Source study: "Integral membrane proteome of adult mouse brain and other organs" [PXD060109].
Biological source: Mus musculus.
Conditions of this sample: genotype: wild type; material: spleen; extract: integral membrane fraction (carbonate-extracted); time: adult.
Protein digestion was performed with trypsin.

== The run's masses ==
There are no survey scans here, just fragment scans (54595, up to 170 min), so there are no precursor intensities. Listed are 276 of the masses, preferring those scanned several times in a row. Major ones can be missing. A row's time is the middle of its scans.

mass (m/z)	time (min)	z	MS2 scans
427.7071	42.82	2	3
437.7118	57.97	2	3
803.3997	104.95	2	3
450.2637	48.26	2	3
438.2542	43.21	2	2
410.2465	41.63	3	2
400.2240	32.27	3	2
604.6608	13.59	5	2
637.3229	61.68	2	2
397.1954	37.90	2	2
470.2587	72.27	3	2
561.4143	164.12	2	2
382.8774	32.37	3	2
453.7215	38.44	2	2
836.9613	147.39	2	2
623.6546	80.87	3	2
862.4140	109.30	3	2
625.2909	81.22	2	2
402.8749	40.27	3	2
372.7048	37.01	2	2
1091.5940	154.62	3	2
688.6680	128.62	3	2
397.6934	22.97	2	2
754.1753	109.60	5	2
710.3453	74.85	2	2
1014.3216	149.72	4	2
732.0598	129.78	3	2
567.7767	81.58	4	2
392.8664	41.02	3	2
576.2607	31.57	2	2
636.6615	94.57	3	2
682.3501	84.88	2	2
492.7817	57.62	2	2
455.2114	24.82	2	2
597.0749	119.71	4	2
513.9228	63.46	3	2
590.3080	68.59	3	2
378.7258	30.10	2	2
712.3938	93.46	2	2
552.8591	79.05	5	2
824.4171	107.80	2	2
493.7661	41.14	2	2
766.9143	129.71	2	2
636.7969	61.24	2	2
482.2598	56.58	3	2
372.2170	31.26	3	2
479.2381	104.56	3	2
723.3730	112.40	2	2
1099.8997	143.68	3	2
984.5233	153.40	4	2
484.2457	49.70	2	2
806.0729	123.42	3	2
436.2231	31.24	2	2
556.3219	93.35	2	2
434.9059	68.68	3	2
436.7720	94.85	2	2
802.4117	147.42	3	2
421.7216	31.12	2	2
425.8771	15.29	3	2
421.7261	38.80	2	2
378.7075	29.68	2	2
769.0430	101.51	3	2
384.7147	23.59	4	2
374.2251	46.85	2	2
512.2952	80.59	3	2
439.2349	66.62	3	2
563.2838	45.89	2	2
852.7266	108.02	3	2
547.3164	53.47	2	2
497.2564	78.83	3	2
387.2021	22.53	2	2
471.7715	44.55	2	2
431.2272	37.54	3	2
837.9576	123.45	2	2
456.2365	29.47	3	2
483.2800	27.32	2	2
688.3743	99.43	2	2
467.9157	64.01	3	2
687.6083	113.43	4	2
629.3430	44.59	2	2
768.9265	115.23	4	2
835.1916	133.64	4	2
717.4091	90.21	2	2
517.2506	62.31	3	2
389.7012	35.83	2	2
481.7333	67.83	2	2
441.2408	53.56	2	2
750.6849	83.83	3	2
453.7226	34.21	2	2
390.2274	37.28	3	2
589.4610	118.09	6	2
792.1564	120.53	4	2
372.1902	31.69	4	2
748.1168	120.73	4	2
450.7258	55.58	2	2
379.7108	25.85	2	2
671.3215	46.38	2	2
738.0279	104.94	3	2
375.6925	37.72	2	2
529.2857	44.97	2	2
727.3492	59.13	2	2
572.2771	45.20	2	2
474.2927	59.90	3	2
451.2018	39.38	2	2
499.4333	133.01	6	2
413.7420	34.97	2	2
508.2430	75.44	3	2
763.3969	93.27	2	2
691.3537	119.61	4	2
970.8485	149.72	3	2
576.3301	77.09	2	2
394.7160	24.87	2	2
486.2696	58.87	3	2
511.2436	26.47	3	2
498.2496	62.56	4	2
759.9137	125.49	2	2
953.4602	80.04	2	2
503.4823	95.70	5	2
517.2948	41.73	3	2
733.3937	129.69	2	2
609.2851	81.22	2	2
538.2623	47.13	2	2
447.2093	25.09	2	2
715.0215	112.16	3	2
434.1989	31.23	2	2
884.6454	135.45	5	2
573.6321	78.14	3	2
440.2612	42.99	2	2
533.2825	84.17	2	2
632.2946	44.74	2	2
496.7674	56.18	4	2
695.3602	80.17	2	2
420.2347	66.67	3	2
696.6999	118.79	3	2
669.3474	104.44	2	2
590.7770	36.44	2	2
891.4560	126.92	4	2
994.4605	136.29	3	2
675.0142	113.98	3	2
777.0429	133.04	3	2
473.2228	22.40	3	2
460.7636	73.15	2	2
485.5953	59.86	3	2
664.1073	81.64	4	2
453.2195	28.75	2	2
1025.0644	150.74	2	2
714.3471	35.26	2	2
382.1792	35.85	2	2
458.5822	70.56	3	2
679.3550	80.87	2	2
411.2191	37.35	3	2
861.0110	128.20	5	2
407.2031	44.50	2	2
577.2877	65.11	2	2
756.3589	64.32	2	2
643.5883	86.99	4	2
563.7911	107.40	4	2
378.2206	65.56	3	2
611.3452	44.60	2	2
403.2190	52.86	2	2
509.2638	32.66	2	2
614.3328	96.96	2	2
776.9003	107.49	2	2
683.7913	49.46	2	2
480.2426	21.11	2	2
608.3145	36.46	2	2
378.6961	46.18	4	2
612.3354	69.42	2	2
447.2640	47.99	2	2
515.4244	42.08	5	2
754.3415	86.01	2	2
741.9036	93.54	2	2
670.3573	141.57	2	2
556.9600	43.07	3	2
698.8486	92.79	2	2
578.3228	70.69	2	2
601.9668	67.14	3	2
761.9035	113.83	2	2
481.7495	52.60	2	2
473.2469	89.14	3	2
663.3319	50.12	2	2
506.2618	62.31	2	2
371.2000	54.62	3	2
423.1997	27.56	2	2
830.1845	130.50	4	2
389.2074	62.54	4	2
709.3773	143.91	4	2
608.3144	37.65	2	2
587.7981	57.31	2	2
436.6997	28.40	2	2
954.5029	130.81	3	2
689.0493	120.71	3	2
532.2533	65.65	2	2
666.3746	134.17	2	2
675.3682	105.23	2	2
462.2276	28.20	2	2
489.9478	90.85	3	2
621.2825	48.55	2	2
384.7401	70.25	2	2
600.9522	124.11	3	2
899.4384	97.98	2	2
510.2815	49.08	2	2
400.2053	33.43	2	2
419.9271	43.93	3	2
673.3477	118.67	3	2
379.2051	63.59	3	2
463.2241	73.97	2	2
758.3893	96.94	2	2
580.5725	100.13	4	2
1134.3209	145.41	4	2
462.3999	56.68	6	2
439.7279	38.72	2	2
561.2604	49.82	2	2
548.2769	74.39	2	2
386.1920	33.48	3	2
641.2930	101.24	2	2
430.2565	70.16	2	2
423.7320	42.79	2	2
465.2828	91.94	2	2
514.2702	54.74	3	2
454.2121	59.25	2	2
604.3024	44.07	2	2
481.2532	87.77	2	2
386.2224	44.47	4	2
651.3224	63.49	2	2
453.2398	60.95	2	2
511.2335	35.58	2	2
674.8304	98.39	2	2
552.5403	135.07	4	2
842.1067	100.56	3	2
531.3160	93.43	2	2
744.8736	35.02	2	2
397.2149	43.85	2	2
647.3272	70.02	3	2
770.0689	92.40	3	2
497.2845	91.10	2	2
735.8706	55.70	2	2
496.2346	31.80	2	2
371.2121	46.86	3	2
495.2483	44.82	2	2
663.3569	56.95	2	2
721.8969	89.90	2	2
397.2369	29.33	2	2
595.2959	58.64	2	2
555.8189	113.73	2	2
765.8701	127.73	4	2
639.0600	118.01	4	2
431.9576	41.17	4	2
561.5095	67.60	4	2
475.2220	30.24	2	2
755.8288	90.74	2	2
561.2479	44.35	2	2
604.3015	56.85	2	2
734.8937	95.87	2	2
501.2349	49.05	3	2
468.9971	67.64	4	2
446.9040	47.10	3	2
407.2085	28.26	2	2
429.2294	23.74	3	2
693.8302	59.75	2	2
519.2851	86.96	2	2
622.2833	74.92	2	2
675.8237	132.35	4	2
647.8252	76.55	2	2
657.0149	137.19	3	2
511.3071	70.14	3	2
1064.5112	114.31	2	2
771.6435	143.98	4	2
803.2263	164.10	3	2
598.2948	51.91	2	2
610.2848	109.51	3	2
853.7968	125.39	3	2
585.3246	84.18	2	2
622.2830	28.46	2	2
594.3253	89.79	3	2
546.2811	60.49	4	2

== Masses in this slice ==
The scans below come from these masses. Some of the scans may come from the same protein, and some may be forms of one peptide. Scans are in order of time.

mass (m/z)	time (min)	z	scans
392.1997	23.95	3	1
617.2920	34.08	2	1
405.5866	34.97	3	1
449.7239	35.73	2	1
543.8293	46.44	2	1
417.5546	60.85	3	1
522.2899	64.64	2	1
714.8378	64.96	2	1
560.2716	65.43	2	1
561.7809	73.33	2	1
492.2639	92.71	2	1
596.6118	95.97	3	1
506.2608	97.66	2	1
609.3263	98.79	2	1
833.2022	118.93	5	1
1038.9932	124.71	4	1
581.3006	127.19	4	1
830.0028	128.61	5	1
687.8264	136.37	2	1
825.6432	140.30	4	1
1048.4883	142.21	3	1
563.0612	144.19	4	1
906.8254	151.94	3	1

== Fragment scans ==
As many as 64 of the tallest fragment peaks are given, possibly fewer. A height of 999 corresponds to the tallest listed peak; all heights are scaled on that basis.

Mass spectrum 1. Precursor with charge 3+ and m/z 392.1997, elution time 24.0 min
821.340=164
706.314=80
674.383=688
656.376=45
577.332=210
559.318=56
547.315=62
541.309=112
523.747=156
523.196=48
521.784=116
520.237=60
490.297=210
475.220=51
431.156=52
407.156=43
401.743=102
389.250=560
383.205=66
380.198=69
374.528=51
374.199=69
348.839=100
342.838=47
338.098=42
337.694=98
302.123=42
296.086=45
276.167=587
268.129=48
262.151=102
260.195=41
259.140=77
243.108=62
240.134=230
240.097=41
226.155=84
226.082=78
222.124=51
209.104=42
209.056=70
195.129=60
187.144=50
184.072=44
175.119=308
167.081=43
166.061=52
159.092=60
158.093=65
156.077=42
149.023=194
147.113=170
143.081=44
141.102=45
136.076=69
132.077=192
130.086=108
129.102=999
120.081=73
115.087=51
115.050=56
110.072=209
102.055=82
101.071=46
Leading candidate: KPKDWEESR, probability 0.90
From: Unconventional myosin-Ie (Myo1e, E9Q634)
Interpreted peaks: 102.06 -> imm(E); 158.09 -> y1-NH3; 159.09 -> imm(W); 175.12 -> y1; 226.16 -> b2; 262.15 -> y2; 475.22 -> y7++; 520.24 -> y4; 523.75 -> y8++; 706.31 -> y5; 821.34 -> y6
Looks chimeric with: NQEKPSTLTR [z=3] - 243.11 -> b2; 276.17 -> y2; 389.25 -> y3; 490.30 -> y4; 577.33 -> y5; 674.38 -> y6

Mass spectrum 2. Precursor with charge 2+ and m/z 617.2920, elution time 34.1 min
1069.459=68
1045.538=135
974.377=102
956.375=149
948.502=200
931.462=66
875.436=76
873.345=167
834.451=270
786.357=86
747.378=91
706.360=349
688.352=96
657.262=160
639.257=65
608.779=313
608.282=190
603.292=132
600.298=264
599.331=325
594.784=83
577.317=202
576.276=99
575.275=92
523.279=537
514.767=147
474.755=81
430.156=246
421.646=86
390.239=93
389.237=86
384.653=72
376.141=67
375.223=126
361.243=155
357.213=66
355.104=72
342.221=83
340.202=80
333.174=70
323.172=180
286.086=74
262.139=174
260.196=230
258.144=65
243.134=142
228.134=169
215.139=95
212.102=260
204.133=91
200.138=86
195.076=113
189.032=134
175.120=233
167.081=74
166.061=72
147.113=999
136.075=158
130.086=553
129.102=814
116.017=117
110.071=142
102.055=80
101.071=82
Leading candidate: (+27.99)-C(+57.02)PNKESETIK, probability 0.90
From: Integrin beta-1 (Itgb1, P09055)
Interpreted peaks: 102.06 -> imm(E); 129.10 -> y1-H2O; 130.09 -> y1-NH3; 147.11 -> y1; 189.03 -> b1; 212.10 -> PN internal; 215.14 -> TI internal; 258.14 -> KE internal; 260.20 -> y2; 286.09 -> b2; 361.24 -> y3; 474.76 -> y8++; 514.77 -> y9-NH3++; 523.28 -> y9++; 577.32 -> y5; 608.28 -> prec-H2O++; 608.78 -> prec-NH3++; 639.26 -> b5-H2O; 657.26 -> b5; 688.35 -> y6-H2O; 706.36 -> y6; 834.45 -> y7; 873.35 -> b7; 931.46 -> y8-NH3; 948.50 -> y8; 956.38 -> b8-H2O; 974.38 -> b8; 1045.54 -> y9; 1069.46 -> b9-H2O

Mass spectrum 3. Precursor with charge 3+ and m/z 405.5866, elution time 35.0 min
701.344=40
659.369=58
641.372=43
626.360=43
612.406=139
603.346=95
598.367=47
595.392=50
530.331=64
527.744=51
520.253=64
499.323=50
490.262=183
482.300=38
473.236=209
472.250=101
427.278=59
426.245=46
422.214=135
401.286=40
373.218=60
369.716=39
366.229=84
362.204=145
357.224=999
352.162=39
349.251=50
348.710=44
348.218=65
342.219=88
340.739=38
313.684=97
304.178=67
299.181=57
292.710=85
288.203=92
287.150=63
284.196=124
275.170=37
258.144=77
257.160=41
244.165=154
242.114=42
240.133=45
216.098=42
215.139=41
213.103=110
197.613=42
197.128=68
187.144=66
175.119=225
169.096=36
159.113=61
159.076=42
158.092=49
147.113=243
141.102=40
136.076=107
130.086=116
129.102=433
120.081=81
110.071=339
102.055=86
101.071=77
Leading candidate: KKLEIIQSQK, probability 0.99
From: Tyrosine-protein phosphatase non-receptor type 6 (Ptpn6, P29351)
Interpreted peaks: 101.07 -> imm(Q); 102.06 -> imm(E); 129.10 -> b2++; 130.09 -> y1-NH3; 147.11 -> y1; 257.16 -> y2-H2O; 258.14 -> y2-NH3; 275.17 -> y2; 362.20 -> y3; 427.28 -> b7++; 472.25 -> y4-H2O; 473.24 -> y4-NH3; 482.30 -> b4-NH3; 490.26 -> y4; 499.32 -> b4; 603.35 -> y5; 612.41 -> b5

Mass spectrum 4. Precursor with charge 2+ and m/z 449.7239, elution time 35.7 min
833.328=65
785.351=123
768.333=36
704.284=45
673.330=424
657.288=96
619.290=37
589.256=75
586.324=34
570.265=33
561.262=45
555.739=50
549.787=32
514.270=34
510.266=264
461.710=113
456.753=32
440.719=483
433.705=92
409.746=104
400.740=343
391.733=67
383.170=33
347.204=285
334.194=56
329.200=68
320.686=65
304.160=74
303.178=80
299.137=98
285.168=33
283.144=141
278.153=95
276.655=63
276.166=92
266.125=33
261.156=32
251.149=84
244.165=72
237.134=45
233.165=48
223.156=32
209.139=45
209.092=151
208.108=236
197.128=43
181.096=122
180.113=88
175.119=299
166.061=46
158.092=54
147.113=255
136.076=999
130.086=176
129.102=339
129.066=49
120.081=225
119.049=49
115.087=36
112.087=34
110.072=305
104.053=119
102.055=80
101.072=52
Leading candidate: QPYYATR, probability 0.99
From: Tyrosine-protein phosphatase non-receptor type 6 (Ptpn6, P29351)
Interpreted peaks: 101.07 -> a1; 112.09 -> imm(R-NH3); 136.08 -> imm(Y); 158.09 -> y1-NH3; 175.12 -> y1; 208.11 -> b2-H2O; 209.09 -> b2-NH3; 276.17 -> y2; 347.20 -> y3; 440.72 -> prec-H2O++; 510.27 -> y4; 673.33 -> y5

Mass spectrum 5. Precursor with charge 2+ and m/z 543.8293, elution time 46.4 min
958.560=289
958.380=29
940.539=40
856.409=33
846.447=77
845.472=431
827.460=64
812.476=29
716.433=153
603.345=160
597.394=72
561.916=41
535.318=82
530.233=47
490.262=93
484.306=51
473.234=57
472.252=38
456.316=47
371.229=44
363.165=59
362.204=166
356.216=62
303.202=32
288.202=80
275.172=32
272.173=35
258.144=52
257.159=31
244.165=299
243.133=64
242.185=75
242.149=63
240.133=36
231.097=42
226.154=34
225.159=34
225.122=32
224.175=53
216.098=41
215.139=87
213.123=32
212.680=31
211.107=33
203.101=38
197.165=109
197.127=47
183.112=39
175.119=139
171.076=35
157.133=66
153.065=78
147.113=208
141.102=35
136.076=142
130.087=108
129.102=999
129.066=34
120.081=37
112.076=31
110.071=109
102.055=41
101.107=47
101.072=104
Against scan 3, the neutral mass is about 128.09 Da lighter. Recurring here: scan 3's y1, y2, y3, y4 and y5. Shifted by that mass: that scan's b4 to 371.23 (b3 here), b5 to 484.31 (b4 here).
Leading candidate: KLEIIQSQK, probability 0.99
From: Tyrosine-protein phosphatase non-receptor type 6 (Ptpn6, P29351)
Interpreted peaks: 101.07 -> imm(Q); 101.11 -> a1; 102.06 -> imm(E); 129.10 -> y1-H2O; 130.09 -> y1-NH3; 147.11 -> y1; 215.14 -> LE-CO internal; 216.10 -> QS internal; 224.18 -> b2-H2O; 225.12 -> LE-H2O internal; 225.16 -> b2-NH3; 242.15 -> IQ internal; 242.19 -> b2; 243.13 -> LE internal; 257.16 -> y2-H2O; 258.14 -> y2-NH3; 275.17 -> y2; 356.22 -> LEI internal; 362.20 -> y3; 371.23 -> b3; 456.32 -> a4; 472.25 -> y4-H2O; 473.23 -> y4-NH3; 484.31 -> b4; 490.26 -> y4; 535.32 -> prec-NH3++; 597.39 -> b5; 603.35 -> y5; 716.43 -> y6; 812.48 -> b7; 827.46 -> y7-H2O; 845.47 -> y7; 940.54 -> b8; 958.56 -> y8

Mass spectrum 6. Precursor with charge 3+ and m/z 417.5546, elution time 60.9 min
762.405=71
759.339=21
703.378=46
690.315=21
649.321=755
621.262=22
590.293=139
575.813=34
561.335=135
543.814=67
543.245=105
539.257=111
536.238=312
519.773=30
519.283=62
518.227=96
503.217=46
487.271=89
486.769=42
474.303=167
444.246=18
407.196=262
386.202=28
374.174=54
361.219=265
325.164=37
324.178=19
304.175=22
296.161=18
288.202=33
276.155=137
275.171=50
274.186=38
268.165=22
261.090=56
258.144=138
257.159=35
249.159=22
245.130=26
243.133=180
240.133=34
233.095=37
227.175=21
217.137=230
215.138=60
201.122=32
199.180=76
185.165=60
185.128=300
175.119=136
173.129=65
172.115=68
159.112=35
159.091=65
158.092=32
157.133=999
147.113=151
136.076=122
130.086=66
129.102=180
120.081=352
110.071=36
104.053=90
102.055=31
Leading candidate: KNQGDFSLSVR, probability 0.98
From: Tyrosine-protein phosphatase non-receptor type 6 (Ptpn6, P29351)
Interpreted peaks: 120.08 -> imm(F); 158.09 -> y1-NH3; 175.12 -> y1; 257.16 -> y2-NH3; 274.19 -> y2; 361.22 -> y3; 474.30 -> y4; 561.34 -> y5; 690.32 -> b6; 759.34 -> b7-H2O

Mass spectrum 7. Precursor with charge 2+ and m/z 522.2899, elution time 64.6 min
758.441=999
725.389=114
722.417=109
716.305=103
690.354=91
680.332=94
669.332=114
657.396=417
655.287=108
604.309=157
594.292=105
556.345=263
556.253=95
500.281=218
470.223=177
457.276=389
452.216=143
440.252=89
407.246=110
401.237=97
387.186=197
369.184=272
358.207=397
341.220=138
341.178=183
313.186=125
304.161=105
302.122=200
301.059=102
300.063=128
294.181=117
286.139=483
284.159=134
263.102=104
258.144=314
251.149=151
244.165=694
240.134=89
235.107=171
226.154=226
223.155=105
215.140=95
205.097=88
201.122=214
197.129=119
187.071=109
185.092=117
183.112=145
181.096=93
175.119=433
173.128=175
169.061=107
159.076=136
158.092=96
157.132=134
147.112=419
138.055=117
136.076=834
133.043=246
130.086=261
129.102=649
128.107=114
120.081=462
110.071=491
Leading candidate: (+27.99)-SAVTTVVNPK, probability 0.90
From: Integrin beta-1 (Itgb1, P09055)
Interpreted peaks: 129.10 -> y1-H2O; 130.09 -> y1-NH3; 147.11 -> y1; 159.08 -> a2; 169.06 -> b2-H2O; 173.13 -> VT-CO internal; 183.11 -> VT-H2O internal; 187.07 -> b2; 201.12 -> VT internal; 226.15 -> y2-H2O; 244.17 -> y2; 258.14 -> a3; 286.14 -> b3; 313.19 -> VVN internal; 341.18 -> y3-NH3; 358.21 -> y3; 387.19 -> b4; 401.24 -> VTTV internal; 440.25 -> y4-NH3; 457.28 -> y4; 470.22 -> b5-H2O; 556.35 -> y5; 657.40 -> y6; 758.44 -> y7

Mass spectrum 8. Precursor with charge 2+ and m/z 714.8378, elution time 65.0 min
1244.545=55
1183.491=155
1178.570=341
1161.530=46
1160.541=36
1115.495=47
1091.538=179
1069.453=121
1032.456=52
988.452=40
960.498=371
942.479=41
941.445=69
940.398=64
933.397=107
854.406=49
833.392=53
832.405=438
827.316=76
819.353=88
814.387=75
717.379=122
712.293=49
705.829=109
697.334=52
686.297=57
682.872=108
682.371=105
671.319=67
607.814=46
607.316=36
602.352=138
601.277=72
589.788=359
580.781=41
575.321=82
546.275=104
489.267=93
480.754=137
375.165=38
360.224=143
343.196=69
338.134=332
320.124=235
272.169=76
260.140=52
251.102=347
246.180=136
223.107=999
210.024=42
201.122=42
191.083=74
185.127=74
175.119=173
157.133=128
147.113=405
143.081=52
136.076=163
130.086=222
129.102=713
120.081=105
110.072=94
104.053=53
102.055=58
Leading candidate: SYSMKDDLENVK, probability 0.99
From: Integrin beta-1 (Itgb1, P09055)
Interpreted peaks: 102.06 -> imm(E); 104.05 -> imm(M); 129.10 -> y1-H2O; 130.09 -> y1-NH3; 136.08 -> imm(Y); 147.11 -> y1; 223.11 -> a2; 246.18 -> y2; 251.10 -> b2; 260.14 -> MK internal; 320.12 -> b3-H2O; 338.13 -> b3; 343.20 -> y3-NH3; 360.22 -> y3; 480.75 -> y8++; 489.27 -> y4; 546.28 -> y9++; 580.78 -> y10-H2O++; 589.79 -> y10++; 602.35 -> y5; 671.32 -> y11++; 705.83 -> prec-H2O++; 712.29 -> b6; 717.38 -> y6; 814.39 -> y7-H2O; 827.32 -> b7; 832.41 -> y7; 940.40 -> b8; 942.48 -> y8-H2O; 960.50 -> y8; 1069.45 -> b9; 1091.54 -> y9; 1161.53 -> y10-NH3; 1178.57 -> y10; 1183.49 -> b10

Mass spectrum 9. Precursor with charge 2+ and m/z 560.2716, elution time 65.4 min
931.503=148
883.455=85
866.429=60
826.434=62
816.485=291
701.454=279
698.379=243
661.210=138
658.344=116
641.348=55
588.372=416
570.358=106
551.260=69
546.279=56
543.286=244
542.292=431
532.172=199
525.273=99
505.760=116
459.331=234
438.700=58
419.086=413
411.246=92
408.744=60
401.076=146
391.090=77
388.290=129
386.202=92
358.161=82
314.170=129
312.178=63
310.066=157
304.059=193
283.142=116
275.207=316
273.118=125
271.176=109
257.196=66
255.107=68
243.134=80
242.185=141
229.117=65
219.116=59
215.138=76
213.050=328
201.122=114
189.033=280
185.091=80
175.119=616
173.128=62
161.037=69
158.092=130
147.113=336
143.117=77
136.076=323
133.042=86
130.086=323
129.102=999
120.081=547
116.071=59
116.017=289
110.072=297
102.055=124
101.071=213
Leading candidate: (+27.99)-C(+57.02)DDLEALKK, probability 0.90
From: Integrin beta-1 (Itgb1, P09055)
Interpreted peaks: 102.06 -> imm(E); 129.10 -> y1-H2O; 130.09 -> y1-NH3; 133.04 -> imm(C(cam)); 147.11 -> y1; 161.04 -> a1; 189.03 -> b1; 257.20 -> y2-H2O; 275.21 -> y2; 304.06 -> b2; 314.17 -> LEA internal; 358.16 -> DLE internal; 388.29 -> y3; 391.09 -> a3; 401.08 -> b3-H2O; 408.74 -> y7++; 419.09 -> b3; 459.33 -> y4; 532.17 -> b4; 551.26 -> prec-H2O++; 570.36 -> y5-H2O; 588.37 -> y5; 661.21 -> b5; 701.45 -> y6; 816.49 -> y7; 931.50 -> y8

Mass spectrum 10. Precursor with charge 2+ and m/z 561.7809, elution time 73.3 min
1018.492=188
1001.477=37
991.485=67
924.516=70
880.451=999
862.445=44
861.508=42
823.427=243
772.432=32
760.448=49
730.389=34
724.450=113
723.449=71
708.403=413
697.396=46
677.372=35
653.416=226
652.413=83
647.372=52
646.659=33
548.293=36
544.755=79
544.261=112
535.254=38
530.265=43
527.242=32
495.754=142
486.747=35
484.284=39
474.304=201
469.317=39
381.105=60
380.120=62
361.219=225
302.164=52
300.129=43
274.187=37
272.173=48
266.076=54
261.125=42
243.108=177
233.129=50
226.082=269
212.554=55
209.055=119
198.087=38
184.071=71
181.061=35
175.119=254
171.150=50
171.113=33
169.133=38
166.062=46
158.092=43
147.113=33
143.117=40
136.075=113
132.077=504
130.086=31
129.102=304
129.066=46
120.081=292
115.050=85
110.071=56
Compared with scan 6, the neutral mass is about 128.09 Da lighter. Shared peaks include that scan's y1, y2, y3 and y4.
Leading candidate: NQGDFSLSVR, probability 0.99
From: Tyrosine-protein phosphatase non-receptor type 6 (Ptpn6, P29351)
Interpreted peaks: 120.08 -> imm(F); 158.09 -> y1-NH3; 175.12 -> y1; 226.08 -> b2-NH3; 243.11 -> b2; 274.19 -> y2; 300.13 -> b3; 361.22 -> y3; 474.30 -> y4; 495.75 -> y9-H2O++; 708.40 -> y6; 823.43 -> y7; 862.45 -> y8-H2O; 880.45 -> y8; 991.49 -> y9-NH3

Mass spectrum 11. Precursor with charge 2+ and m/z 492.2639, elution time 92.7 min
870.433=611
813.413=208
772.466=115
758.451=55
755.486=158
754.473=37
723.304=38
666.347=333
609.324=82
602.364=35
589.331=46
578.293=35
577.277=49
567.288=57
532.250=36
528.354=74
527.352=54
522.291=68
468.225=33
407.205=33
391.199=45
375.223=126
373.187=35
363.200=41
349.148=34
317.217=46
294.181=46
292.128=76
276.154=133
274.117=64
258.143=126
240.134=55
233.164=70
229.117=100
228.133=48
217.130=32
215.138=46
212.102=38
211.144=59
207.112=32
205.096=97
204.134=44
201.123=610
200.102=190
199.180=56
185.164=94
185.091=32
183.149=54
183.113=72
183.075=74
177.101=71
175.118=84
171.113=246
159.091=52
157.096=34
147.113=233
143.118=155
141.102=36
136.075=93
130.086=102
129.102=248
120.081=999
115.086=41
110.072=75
Leading candidate: IGFGSFVEK, probability 0.95
From: Integrin beta-1 (Itgb1, P09055) (or a close relative)
Interpreted peaks: 120.08 -> imm(F); 129.10 -> y1-H2O; 130.09 -> y1-NH3; 143.12 -> a2; 147.11 -> y1; 171.11 -> b2; 177.10 -> GF-CO internal; 201.12 -> VE-CO internal; 205.10 -> GF internal; 229.12 -> VE internal; 258.14 -> y2-H2O; 274.12 -> FGS-H2O internal; 276.15 -> y2; 292.13 -> FGS internal; 349.15 -> GFGS internal; 375.22 -> y3; 391.20 -> GSFV internal; 407.21 -> y7++; 522.29 -> y4; 609.32 -> y5; 666.35 -> y6; 813.41 -> y7; 870.43 -> y8

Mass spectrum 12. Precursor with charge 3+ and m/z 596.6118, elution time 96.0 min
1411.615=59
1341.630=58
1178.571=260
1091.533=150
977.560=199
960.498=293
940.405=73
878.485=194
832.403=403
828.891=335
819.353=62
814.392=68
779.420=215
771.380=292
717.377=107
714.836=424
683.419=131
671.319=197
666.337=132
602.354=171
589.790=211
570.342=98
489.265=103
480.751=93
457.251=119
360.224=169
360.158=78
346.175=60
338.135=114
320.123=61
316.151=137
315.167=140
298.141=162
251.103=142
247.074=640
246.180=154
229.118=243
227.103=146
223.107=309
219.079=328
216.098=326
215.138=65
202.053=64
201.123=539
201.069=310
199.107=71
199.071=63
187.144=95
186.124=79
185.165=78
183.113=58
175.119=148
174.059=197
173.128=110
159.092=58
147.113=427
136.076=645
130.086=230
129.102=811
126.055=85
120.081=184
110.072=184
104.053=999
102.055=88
Compared with scan 8, this peptide measures about 359.15 Da heavier. Recurring here: scan 8's y6, y7, y8, y8++, y9, y10, y10++ and y11++.
Leading candidate: MDLSYSMKDDLENVK, probability 0.99
From: Integrin beta-1 (Itgb1, P09055)
Interpreted peaks: 102.06 -> imm(E); 104.05 -> imm(M); 129.10 -> y1-H2O; 130.09 -> y1-NH3; 136.08 -> imm(Y); 147.11 -> y1; 173.13 -> LS-CO internal; 183.11 -> LS-H2O internal; 201.12 -> LS internal; 219.08 -> a2; 223.11 -> SY-CO internal; 229.12 -> DL internal; 246.18 -> y2; 247.07 -> b2; 251.10 -> SY internal; 298.14 -> DLS-H2O internal; 316.15 -> DLS internal; 320.12 -> SYS-H2O internal; 338.14 -> SYS internal; 360.16 -> b3; 360.22 -> y3; 480.75 -> y8++; 489.27 -> y4; 589.79 -> y10++; 602.35 -> y5; 671.32 -> y11++; 714.84 -> y12++; 717.38 -> y6; 771.38 -> y13++; 814.39 -> y7-H2O; 828.89 -> y14++; 832.40 -> y7; 960.50 -> y8; 1091.53 -> y9; 1178.57 -> y10; 1341.63 -> y11

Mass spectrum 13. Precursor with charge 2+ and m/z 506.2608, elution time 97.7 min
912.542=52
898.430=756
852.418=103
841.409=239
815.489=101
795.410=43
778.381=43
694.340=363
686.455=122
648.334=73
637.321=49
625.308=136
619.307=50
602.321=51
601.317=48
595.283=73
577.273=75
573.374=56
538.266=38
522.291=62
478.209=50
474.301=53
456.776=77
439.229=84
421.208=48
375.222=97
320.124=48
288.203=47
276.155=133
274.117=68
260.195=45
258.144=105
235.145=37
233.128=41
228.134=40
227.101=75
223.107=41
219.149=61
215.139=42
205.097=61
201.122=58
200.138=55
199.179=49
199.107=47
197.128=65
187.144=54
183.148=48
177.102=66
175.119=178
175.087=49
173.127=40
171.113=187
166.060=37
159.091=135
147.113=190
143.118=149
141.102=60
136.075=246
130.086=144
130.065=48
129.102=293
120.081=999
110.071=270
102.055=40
Against scan 11, this peptide measures about 27.99 Da heavier. Recurring here: scan 11's b2, y1, y2, y3 and y4. Shifted by that mass, divided by the ion's charge: scan 11's y5 to 637.32, y6 to 694.34, y7 to 841.41, y7++ to 421.21, y8 to 898.43.
Leading candidate: IGFGS(+27.99)FVEK, probability 0.90
From: Integrin beta-1 (Itgb1, P09055) (or a close relative)
Interpreted peaks: 102.06 -> imm(E); 120.08 -> imm(F); 129.10 -> y1-H2O; 130.09 -> y1-NH3; 143.12 -> a2; 147.11 -> y1; 171.11 -> b2; 177.10 -> GF-CO internal; 205.10 -> GF internal; 258.14 -> y2-H2O; 276.16 -> y2; 320.12 -> FGS(+27.99) internal; 375.22 -> y3; 421.21 -> y7++; 522.29 -> y4; 619.31 -> y5-H2O; 637.32 -> y5; 694.34 -> y6; 841.41 -> y7; 898.43 -> y8

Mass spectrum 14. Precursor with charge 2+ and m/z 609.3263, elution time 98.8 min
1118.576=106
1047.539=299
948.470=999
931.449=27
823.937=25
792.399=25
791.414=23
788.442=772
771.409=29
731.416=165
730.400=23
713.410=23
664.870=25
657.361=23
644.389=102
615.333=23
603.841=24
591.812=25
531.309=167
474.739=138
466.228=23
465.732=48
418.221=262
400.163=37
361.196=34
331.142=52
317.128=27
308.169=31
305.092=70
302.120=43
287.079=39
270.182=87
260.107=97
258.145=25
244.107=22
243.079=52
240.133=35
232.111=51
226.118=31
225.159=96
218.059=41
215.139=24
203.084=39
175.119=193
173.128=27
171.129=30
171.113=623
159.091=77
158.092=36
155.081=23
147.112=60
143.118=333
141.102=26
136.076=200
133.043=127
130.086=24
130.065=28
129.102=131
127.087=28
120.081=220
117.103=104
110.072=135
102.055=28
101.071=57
Leading candidate: VAVC(+57.02)GSLIGWR, probability 0.99
From: Integrin beta-1 (Itgb1, P09055)
Interpreted peaks: 133.04 -> imm(C(cam)); 143.12 -> a2; 158.09 -> y1-NH3; 159.09 -> imm(W); 171.11 -> b2; 175.12 -> y1; 218.06 -> C(+57.02)G internal; 232.11 -> VC(+57.02)-CO internal; 240.13 -> GSL-H2O internal; 244.11 -> GW internal; 258.15 -> GSL internal; 260.11 -> VC(+57.02) internal; 270.18 -> b3; 287.08 -> C(+57.02)GS-H2O internal; 305.09 -> C(+57.02)GS internal; 317.13 -> VC(+57.02)G internal; 331.14 -> AVC(+57.02) internal; 361.20 -> y2; 418.22 -> y3; 465.73 -> y8-H2O++; 466.23 -> y8-NH3++; 474.74 -> y8++; 531.31 -> y4; 644.39 -> y5; 713.41 -> y6-H2O; 731.42 -> y6; 771.41 -> y7-NH3; 788.44 -> y7; 931.45 -> y8-NH3; 948.47 -> y8; 1047.54 -> y9; 1118.58 -> y10

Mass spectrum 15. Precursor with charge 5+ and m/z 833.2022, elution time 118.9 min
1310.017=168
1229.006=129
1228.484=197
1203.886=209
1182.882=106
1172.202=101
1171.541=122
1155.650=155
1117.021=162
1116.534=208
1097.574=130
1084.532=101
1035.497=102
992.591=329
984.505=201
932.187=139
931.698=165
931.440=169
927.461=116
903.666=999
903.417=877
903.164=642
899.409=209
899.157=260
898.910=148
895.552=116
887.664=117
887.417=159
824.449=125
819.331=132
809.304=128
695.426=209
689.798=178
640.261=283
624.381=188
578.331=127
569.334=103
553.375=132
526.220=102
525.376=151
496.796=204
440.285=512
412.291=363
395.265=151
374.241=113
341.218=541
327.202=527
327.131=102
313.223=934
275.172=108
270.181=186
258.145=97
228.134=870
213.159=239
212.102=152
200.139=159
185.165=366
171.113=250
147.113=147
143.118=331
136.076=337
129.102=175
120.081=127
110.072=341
Leading candidate: LGGIVLPNDGQC(+57.02)HLENNVYTM(+15.99)SHYYDYPSIAHLVQK, probability 0.90
From: Integrin beta-1 (Itgb1, P09055)
Interpreted peaks: 110.07 -> imm(H); 129.10 -> y1-H2O; 136.08 -> imm(Y); 143.12 -> a2; 147.11 -> y1; 171.11 -> b2; 200.14 -> a3; 228.13 -> b3; 258.15 -> y2-NH3; 270.18 -> GIV internal; 275.17 -> y2; 313.22 -> a4; 327.13 -> PND internal; 327.20 -> GGIV internal; 341.22 -> b4; 374.24 -> y3; 412.29 -> a5; 440.29 -> b5; 496.80 -> y9++; 525.38 -> a6; 553.38 -> b6; 569.33 -> y10-H2O++; 578.33 -> y10++; 624.38 -> y5; 695.43 -> y6; 895.55 -> y8; 992.59 -> y9; 1084.53 -> y18-CH4SO++; 1116.53 -> y18++; 1155.65 -> y10; 1171.54 -> b21++; 1203.89 -> y30+++

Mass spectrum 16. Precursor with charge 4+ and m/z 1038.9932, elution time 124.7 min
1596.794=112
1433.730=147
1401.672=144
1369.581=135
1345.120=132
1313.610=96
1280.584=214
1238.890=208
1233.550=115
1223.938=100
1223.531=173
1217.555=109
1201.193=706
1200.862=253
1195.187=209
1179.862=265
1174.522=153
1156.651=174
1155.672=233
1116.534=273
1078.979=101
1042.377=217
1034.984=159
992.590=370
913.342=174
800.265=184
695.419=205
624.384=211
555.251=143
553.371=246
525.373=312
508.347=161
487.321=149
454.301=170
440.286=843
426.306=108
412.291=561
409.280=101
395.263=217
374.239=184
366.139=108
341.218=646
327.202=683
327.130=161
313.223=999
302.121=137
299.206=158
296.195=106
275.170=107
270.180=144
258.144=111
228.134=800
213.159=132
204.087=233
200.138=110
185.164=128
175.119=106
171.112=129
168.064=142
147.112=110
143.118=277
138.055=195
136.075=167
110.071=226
Leading candidate: LGGIVLPNDGQC(+47.98)HLENNVYTM(+15.99)SHYYDYPSIAHLVQK, probability 0.30
From: Integrin beta-1 (Itgb1, P09055), if the peptide is right
Interpreted peaks: 110.07 -> imm(H); 136.08 -> imm(Y); 143.12 -> a2; 147.11 -> y1; 171.11 -> b2; 185.16 -> IV-CO internal; 200.14 -> a3; 213.16 -> IV internal; 228.13 -> b3; 258.14 -> y2-NH3; 270.18 -> GIV internal; 275.17 -> y2; 313.22 -> a4; 327.13 -> PND internal; 327.20 -> GGIV internal; 341.22 -> b4; 374.24 -> y3; 412.29 -> a5; 440.29 -> b5; 487.32 -> y4; 525.37 -> a6; 553.37 -> b6; 624.38 -> y5; 695.42 -> y6; 992.59 -> y9; 1034.98 -> y17++; 1116.53 -> y18++; 1200.86 -> y30+++; 1201.19 -> y30+++ isotope; 1433.73 -> y12; 1596.79 -> y13

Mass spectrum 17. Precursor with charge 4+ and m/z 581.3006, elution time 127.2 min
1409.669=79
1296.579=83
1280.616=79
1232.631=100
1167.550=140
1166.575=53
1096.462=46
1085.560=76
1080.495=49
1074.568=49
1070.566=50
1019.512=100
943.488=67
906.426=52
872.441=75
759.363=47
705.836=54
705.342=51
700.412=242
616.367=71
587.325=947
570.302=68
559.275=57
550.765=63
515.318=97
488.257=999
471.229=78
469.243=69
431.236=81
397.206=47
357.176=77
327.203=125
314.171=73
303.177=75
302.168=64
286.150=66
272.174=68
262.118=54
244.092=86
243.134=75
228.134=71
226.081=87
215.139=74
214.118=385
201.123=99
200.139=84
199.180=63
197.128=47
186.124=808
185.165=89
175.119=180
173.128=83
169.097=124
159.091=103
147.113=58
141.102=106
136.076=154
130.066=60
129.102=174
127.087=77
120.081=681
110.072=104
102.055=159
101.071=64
Leading candidate: NVLSLTDRGEFFNELVGQQR, probability 0.99
From: Integrin beta-1 (Itgb1, P09055)
Interpreted peaks: 101.07 -> imm(Q); 102.06 -> imm(E); 120.08 -> imm(F); 173.13 -> LS-CO internal; 175.12 -> y1; 186.12 -> a2; 197.13 -> LT-H2O internal; 201.12 -> LS internal; 214.12 -> b2; 215.14 -> LT internal; 226.08 -> NE-H2O internal; 243.13 -> EL internal; 244.09 -> NE internal; 262.12 -> FN internal; 286.15 -> y2-NH3; 302.17 -> SLT internal; 303.18 -> y2; 327.20 -> b3; 357.18 -> NEL internal; 397.21 -> b4-NH3; 431.24 -> y3; 471.23 -> y4-NH3; 488.26 -> y4; 570.30 -> y5-NH3; 587.33 -> y5; 700.41 -> y6; 943.49 -> y8; 1085.56 -> b10; 1232.63 -> b11

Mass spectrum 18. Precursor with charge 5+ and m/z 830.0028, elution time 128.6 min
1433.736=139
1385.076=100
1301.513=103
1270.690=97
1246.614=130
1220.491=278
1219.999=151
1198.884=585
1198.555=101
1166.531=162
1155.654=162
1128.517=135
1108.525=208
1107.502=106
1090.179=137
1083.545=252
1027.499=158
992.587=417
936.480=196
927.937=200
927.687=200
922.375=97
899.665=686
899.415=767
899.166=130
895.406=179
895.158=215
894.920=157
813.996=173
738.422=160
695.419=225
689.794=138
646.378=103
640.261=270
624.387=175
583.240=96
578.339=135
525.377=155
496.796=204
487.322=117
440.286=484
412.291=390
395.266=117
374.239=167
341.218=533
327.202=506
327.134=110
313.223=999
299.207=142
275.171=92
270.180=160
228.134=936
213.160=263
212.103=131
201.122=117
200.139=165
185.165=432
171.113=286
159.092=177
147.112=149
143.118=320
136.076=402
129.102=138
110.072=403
Against scan 15, this peptide measures about 16.00 Da lighter. The peaks in common include that scan's y1, y2, y3, y5, y6, y9, y9++ and y10. Moved by the same mass, divided by the ion's charge: scan 15's y18++ to 1108.53, y30+++ to 1198.56.
Leading candidate: LGGIVLPNDGQC(+57.02)HLENNVYTMSHYYDYPSIAHLVQK, probability 0.90
From: Integrin beta-1 (Itgb1, P09055)
Interpreted peaks: 110.07 -> imm(H); 129.10 -> y1-H2O; 136.08 -> imm(Y); 143.12 -> a2; 147.11 -> y1; 171.11 -> b2; 200.14 -> a3; 228.13 -> b3; 270.18 -> GIV internal; 275.17 -> y2; 313.22 -> a4; 327.20 -> GGIV internal; 341.22 -> b4; 374.24 -> y3; 412.29 -> a5; 440.29 -> b5; 487.32 -> y4; 496.80 -> y9++; 624.39 -> y5; 695.42 -> y6; 992.59 -> y9; 1108.53 -> y18++; 1155.65 -> y10; 1198.56 -> y30+++; 1433.74 -> y12

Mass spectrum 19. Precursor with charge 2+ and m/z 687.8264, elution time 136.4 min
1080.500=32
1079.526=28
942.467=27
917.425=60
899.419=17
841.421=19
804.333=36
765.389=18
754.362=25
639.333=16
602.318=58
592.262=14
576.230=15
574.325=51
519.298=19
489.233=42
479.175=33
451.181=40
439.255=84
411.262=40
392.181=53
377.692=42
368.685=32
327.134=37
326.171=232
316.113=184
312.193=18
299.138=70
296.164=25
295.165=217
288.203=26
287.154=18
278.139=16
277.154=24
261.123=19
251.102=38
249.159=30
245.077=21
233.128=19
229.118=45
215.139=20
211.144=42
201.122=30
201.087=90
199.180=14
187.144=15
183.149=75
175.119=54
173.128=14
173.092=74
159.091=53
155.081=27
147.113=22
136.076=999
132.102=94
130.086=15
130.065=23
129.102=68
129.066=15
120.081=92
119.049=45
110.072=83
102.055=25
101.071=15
Leading candidate: AEDYPIDLYYL, probability 0.99
From: Integrin beta-1 (Itgb1, P09055)
Interpreted peaks: 102.06 -> imm(E); 132.10 -> y1; 136.08 -> imm(Y); 173.09 -> a2; 183.15 -> PI-CO internal; 201.09 -> b2; 201.12 -> ID-CO internal; 211.14 -> PI internal; 229.12 -> ID internal; 233.13 -> YP-CO internal; 245.08 -> ED internal; 261.12 -> YP internal; 277.15 -> y2-H2O; 295.17 -> y2; 299.14 -> YY-CO internal; 316.11 -> b3; 326.17 -> PID internal; 327.13 -> YY internal; 392.18 -> DLY internal; 439.26 -> PIDL internal; 451.18 -> a4; 479.18 -> b4; 489.23 -> DYPI internal; 576.23 -> b5; 602.32 -> PIDLY internal; 804.33 -> b7; 899.42 -> b8-H2O; 917.43 -> b8

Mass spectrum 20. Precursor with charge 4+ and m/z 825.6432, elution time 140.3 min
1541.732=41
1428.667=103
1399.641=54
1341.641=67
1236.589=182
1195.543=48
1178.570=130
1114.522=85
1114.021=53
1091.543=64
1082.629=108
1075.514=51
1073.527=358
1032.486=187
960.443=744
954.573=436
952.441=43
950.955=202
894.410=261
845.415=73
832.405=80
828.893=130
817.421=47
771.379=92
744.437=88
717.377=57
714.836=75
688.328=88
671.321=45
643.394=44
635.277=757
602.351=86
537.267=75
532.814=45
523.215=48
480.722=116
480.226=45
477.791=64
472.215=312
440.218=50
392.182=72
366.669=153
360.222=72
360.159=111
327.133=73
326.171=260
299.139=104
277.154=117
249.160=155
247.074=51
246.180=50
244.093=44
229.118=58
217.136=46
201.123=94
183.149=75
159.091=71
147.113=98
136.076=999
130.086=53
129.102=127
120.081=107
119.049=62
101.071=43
Compared with scan 12, this peptide measures about 1511.73 Da heavier. Shared peaks include that scan's y7, y9, y10, y11, y11++, y12++, y13++ and y14++.
Leading candidate: RAEDYPIDLYYLMDLSYSMKDDLENVK, probability 0.99
From: Integrin beta-1 (Itgb1, P09055)
Interpreted peaks: 129.10 -> y1-H2O; 130.09 -> y1-NH3; 136.08 -> imm(Y); 147.11 -> y1; 201.12 -> LS internal; 229.12 -> ID internal; 244.09 -> EN internal; 246.18 -> y2; 247.07 -> MD internal; 249.16 -> LY-CO internal; 277.15 -> LY internal; 299.14 -> YY-CO internal; 326.17 -> PID internal; 327.13 -> YY internal; 360.16 -> LMD internal; 360.22 -> y3; 366.67 -> b6++; 392.18 -> DLY internal; 440.22 -> LYY internal; 472.22 -> b4; 480.72 -> b8++; 537.27 -> b9++; 602.35 -> y5; 635.28 -> b5; 671.32 -> y11++; 714.84 -> y12++; 717.38 -> y6; 771.38 -> y13++; 817.42 -> a7; 828.89 -> y14++; 832.41 -> y7; 845.42 -> b7; 894.41 -> y15++; 950.96 -> y16++; 960.44 -> b8; 1032.49 -> y17++; 1073.53 -> b9; 1091.54 -> y9; 1114.02 -> y18++; 1114.52 -> y18++ isotope; 1178.57 -> y10; 1236.59 -> b10; 1341.64 -> y11; 1399.64 -> b11; 1428.67 -> y12

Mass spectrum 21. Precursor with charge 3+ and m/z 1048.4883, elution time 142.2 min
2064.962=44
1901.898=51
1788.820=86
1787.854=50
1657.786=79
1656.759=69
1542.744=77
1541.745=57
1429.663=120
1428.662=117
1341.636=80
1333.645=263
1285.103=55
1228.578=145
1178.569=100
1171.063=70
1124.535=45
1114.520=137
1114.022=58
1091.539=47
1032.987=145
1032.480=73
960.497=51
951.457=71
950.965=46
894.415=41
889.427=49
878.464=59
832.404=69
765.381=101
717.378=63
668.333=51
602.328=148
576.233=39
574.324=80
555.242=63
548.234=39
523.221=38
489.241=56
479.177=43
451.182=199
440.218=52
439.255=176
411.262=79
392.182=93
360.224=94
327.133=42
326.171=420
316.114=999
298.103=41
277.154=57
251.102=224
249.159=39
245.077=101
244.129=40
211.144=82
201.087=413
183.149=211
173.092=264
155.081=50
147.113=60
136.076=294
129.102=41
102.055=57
Relative to scan 20, the neutral mass is about 156.10 Da lighter. The peaks in common include scan 20's y9, y10, y11, y12, y15++, y16++, y17++ and y18++. Shifted by that mass: that scan's b4 to 316.11 (b3 here), b5 to 479.18 (b4 here).
Leading candidate: AEDYPIDLYYLMDLSYSMKDDLENVK, probability 0.99
From: Integrin beta-1 (Itgb1, P09055)
Interpreted peaks: 102.06 -> imm(E); 129.10 -> y1-H2O; 136.08 -> imm(Y); 147.11 -> y1; 173.09 -> a2; 183.15 -> PI-CO internal; 201.09 -> b2; 211.14 -> PI internal; 244.13 -> KD internal; 245.08 -> ED internal; 249.16 -> LY-CO internal; 251.10 -> SY internal; 277.15 -> LY internal; 298.10 -> b3-H2O; 316.11 -> b3; 326.17 -> PID internal; 327.13 -> YY internal; 360.22 -> y3; 392.18 -> DLY internal; 439.26 -> PIDL internal; 440.22 -> LYY internal; 451.18 -> a4; 479.18 -> b4; 523.22 -> YLMD internal; 548.23 -> a5; 555.24 -> DLYY internal; 576.23 -> b5; 717.38 -> y6; 765.38 -> PIDLYY internal; 832.40 -> y7; 894.42 -> y15++; 950.97 -> y16++; 960.50 -> y8; 1032.48 -> y17++; 1032.99 -> y17++ isotope; 1091.54 -> y9; 1114.02 -> y18++; 1114.52 -> y18++ isotope; 1178.57 -> y10; 1341.64 -> y11; 1428.66 -> y12; 1429.66 -> y12 isotope; 1541.75 -> y13; 1542.74 -> y13 isotope; 1656.76 -> y14

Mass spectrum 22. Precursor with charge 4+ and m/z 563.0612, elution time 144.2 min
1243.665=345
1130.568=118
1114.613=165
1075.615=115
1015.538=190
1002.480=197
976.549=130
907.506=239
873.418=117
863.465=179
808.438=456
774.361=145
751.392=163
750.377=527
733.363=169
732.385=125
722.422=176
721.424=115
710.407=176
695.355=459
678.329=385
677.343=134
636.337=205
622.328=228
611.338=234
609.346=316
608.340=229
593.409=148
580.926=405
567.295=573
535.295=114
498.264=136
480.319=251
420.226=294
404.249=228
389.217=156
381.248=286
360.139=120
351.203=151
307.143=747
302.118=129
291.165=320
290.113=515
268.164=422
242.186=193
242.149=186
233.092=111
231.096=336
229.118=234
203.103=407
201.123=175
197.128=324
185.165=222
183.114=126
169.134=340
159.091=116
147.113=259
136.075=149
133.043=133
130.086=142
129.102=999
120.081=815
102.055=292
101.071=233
Leading candidate: IKPLGFTEEVEVVLQFIC(+57.02)K, probability 0.99
From: Integrin beta-1 (Itgb1, P09055)
Interpreted peaks: 101.07 -> imm(Q); 102.06 -> imm(E); 120.08 -> imm(F); 129.10 -> y1-H2O; 130.09 -> y1-NH3; 133.04 -> imm(C(cam)); 147.11 -> y1; 242.19 -> b2; 268.16 -> PLG internal; 290.11 -> y2-NH3; 307.14 -> y2; 360.14 -> TEE internal; 389.22 -> LQF internal; 420.23 -> y3; 567.30 -> y4; 622.33 -> b11++; 678.33 -> y5-NH3; 695.36 -> y5; 808.44 -> y6; 907.51 -> y7; 1015.54 -> b9; 1114.61 -> b10; 1243.67 -> b11

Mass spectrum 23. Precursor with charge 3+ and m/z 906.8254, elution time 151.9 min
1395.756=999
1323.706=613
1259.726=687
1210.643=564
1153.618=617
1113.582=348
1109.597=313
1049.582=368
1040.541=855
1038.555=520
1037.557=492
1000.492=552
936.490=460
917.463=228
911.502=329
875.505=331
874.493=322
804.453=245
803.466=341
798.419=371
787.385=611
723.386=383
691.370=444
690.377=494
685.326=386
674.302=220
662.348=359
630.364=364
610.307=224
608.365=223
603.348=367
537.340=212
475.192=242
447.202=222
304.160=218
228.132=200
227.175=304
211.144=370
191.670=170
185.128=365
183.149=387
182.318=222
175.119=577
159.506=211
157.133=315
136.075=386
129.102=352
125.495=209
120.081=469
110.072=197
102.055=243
Leading candidate: (-17.03)-QPEHPLILELLEPLLNVIQHSM(+15.99)R, probability 0.99
From: Myb-binding protein 1A (Mybbp1a, Q7TPV4)
Interpreted peaks: 102.06 -> imm(E); 110.07 -> imm(H); 175.12 -> y1; 475.19 -> b4; 537.34 -> PLLNV internal; 610.31 -> y5-CH4SO; 674.30 -> y5; 685.33 -> b6; 723.39 -> y6-CH4SO; 787.39 -> y6; 798.42 -> b7; 911.50 -> b8; 1000.49 -> y8; 1040.54 -> b9; 1049.58 -> y9-CH4SO; 1113.58 -> y9; 1153.62 -> b10; 1259.73 -> y11-CH4SO; 1323.71 -> y11; 1395.76 -> b12
Looks chimeric with: AIVNTYMSLAAC(+57.02)VITAYALSSLVER [z=3] - 185.13 -> b2; 304.16 -> y2; 603.35 -> y5; 662.35 -> b6; 690.38 -> y6; 803.47 -> y7; 874.49 -> y8; 1037.56 -> y9

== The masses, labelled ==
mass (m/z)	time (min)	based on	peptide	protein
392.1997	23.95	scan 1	KPKDWEESR	Myo1e
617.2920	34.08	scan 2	(+27.99)-C(+57.02)PNKESETIK	Itgb1
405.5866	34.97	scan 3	KKLEIIQSQK	Ptpn6
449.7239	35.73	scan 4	QPYYATR	Ptpn6
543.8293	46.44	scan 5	KLEIIQSQK	Ptpn6
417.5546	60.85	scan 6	KNQGDFSLSVR	Ptpn6
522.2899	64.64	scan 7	(+27.99)-SAVTTVVNPK	Itgb1
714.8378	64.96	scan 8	SYSMKDDLENVK	Itgb1
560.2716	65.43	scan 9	(+27.99)-C(+57.02)DDLEALKK	Itgb1
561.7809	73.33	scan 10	NQGDFSLSVR	Ptpn6
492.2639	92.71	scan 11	IGFGSFVEK	Itgb1 (or a close relative)
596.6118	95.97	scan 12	MDLSYSMKDDLENVK	Itgb1
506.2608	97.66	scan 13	IGFGS(+27.99)FVEK	Itgb1 (or a close relative)
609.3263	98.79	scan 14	VAVC(+57.02)GSLIGWR	Itgb1
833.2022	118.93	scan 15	LGGIVLPNDGQC(+57.02)HLENNVYTM(+15.99)SHYYDYPSIAHLVQK	Itgb1
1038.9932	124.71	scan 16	LGGIVLPNDGQC(+47.98)HLENNVYTM(+15.99)SHYYDYPSIAHLVQK (only a guess)	Itgb1, if the peptide is right
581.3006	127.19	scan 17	NVLSLTDRGEFFNELVGQQR	Itgb1
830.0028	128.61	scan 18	LGGIVLPNDGQC(+57.02)HLENNVYTMSHYYDYPSIAHLVQK	Itgb1
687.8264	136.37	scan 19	AEDYPIDLYYL	Itgb1
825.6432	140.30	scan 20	RAEDYPIDLYYLMDLSYSMKDDLENVK	Itgb1
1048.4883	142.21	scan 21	AEDYPIDLYYLMDLSYSMKDDLENVK	Itgb1
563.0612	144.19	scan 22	IKPLGFTEEVEVVLQFIC(+57.02)K	Itgb1
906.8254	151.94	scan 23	(-17.03)-QPEHPLILELLEPLLNVIQHSM(+15.99)R	Mybbp1a

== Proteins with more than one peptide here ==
- Scans 2, 7, 8, 9, 11, 12, 13, 14, 15, 17, 18, 19, 20, 21 and 22: 13 peptides of Integrin beta-1 (Itgb1, P09055). These scans cover residues 64-72, 137-163, 182-190, 221-240, 258-268, 290-325, 435-463 and 785-794 of its 798 residues. 1 of the peptides could also come from a close relative. Scan 16 may belong here too.
- Scans 3, 4, 5, 6 and 10: 5 peptides of Tyrosine-protein phosphatase non-receptor type 6 (Ptpn6, P29351). These scans cover residues 34-44, 211-217 and 521-530 of its 595 residues.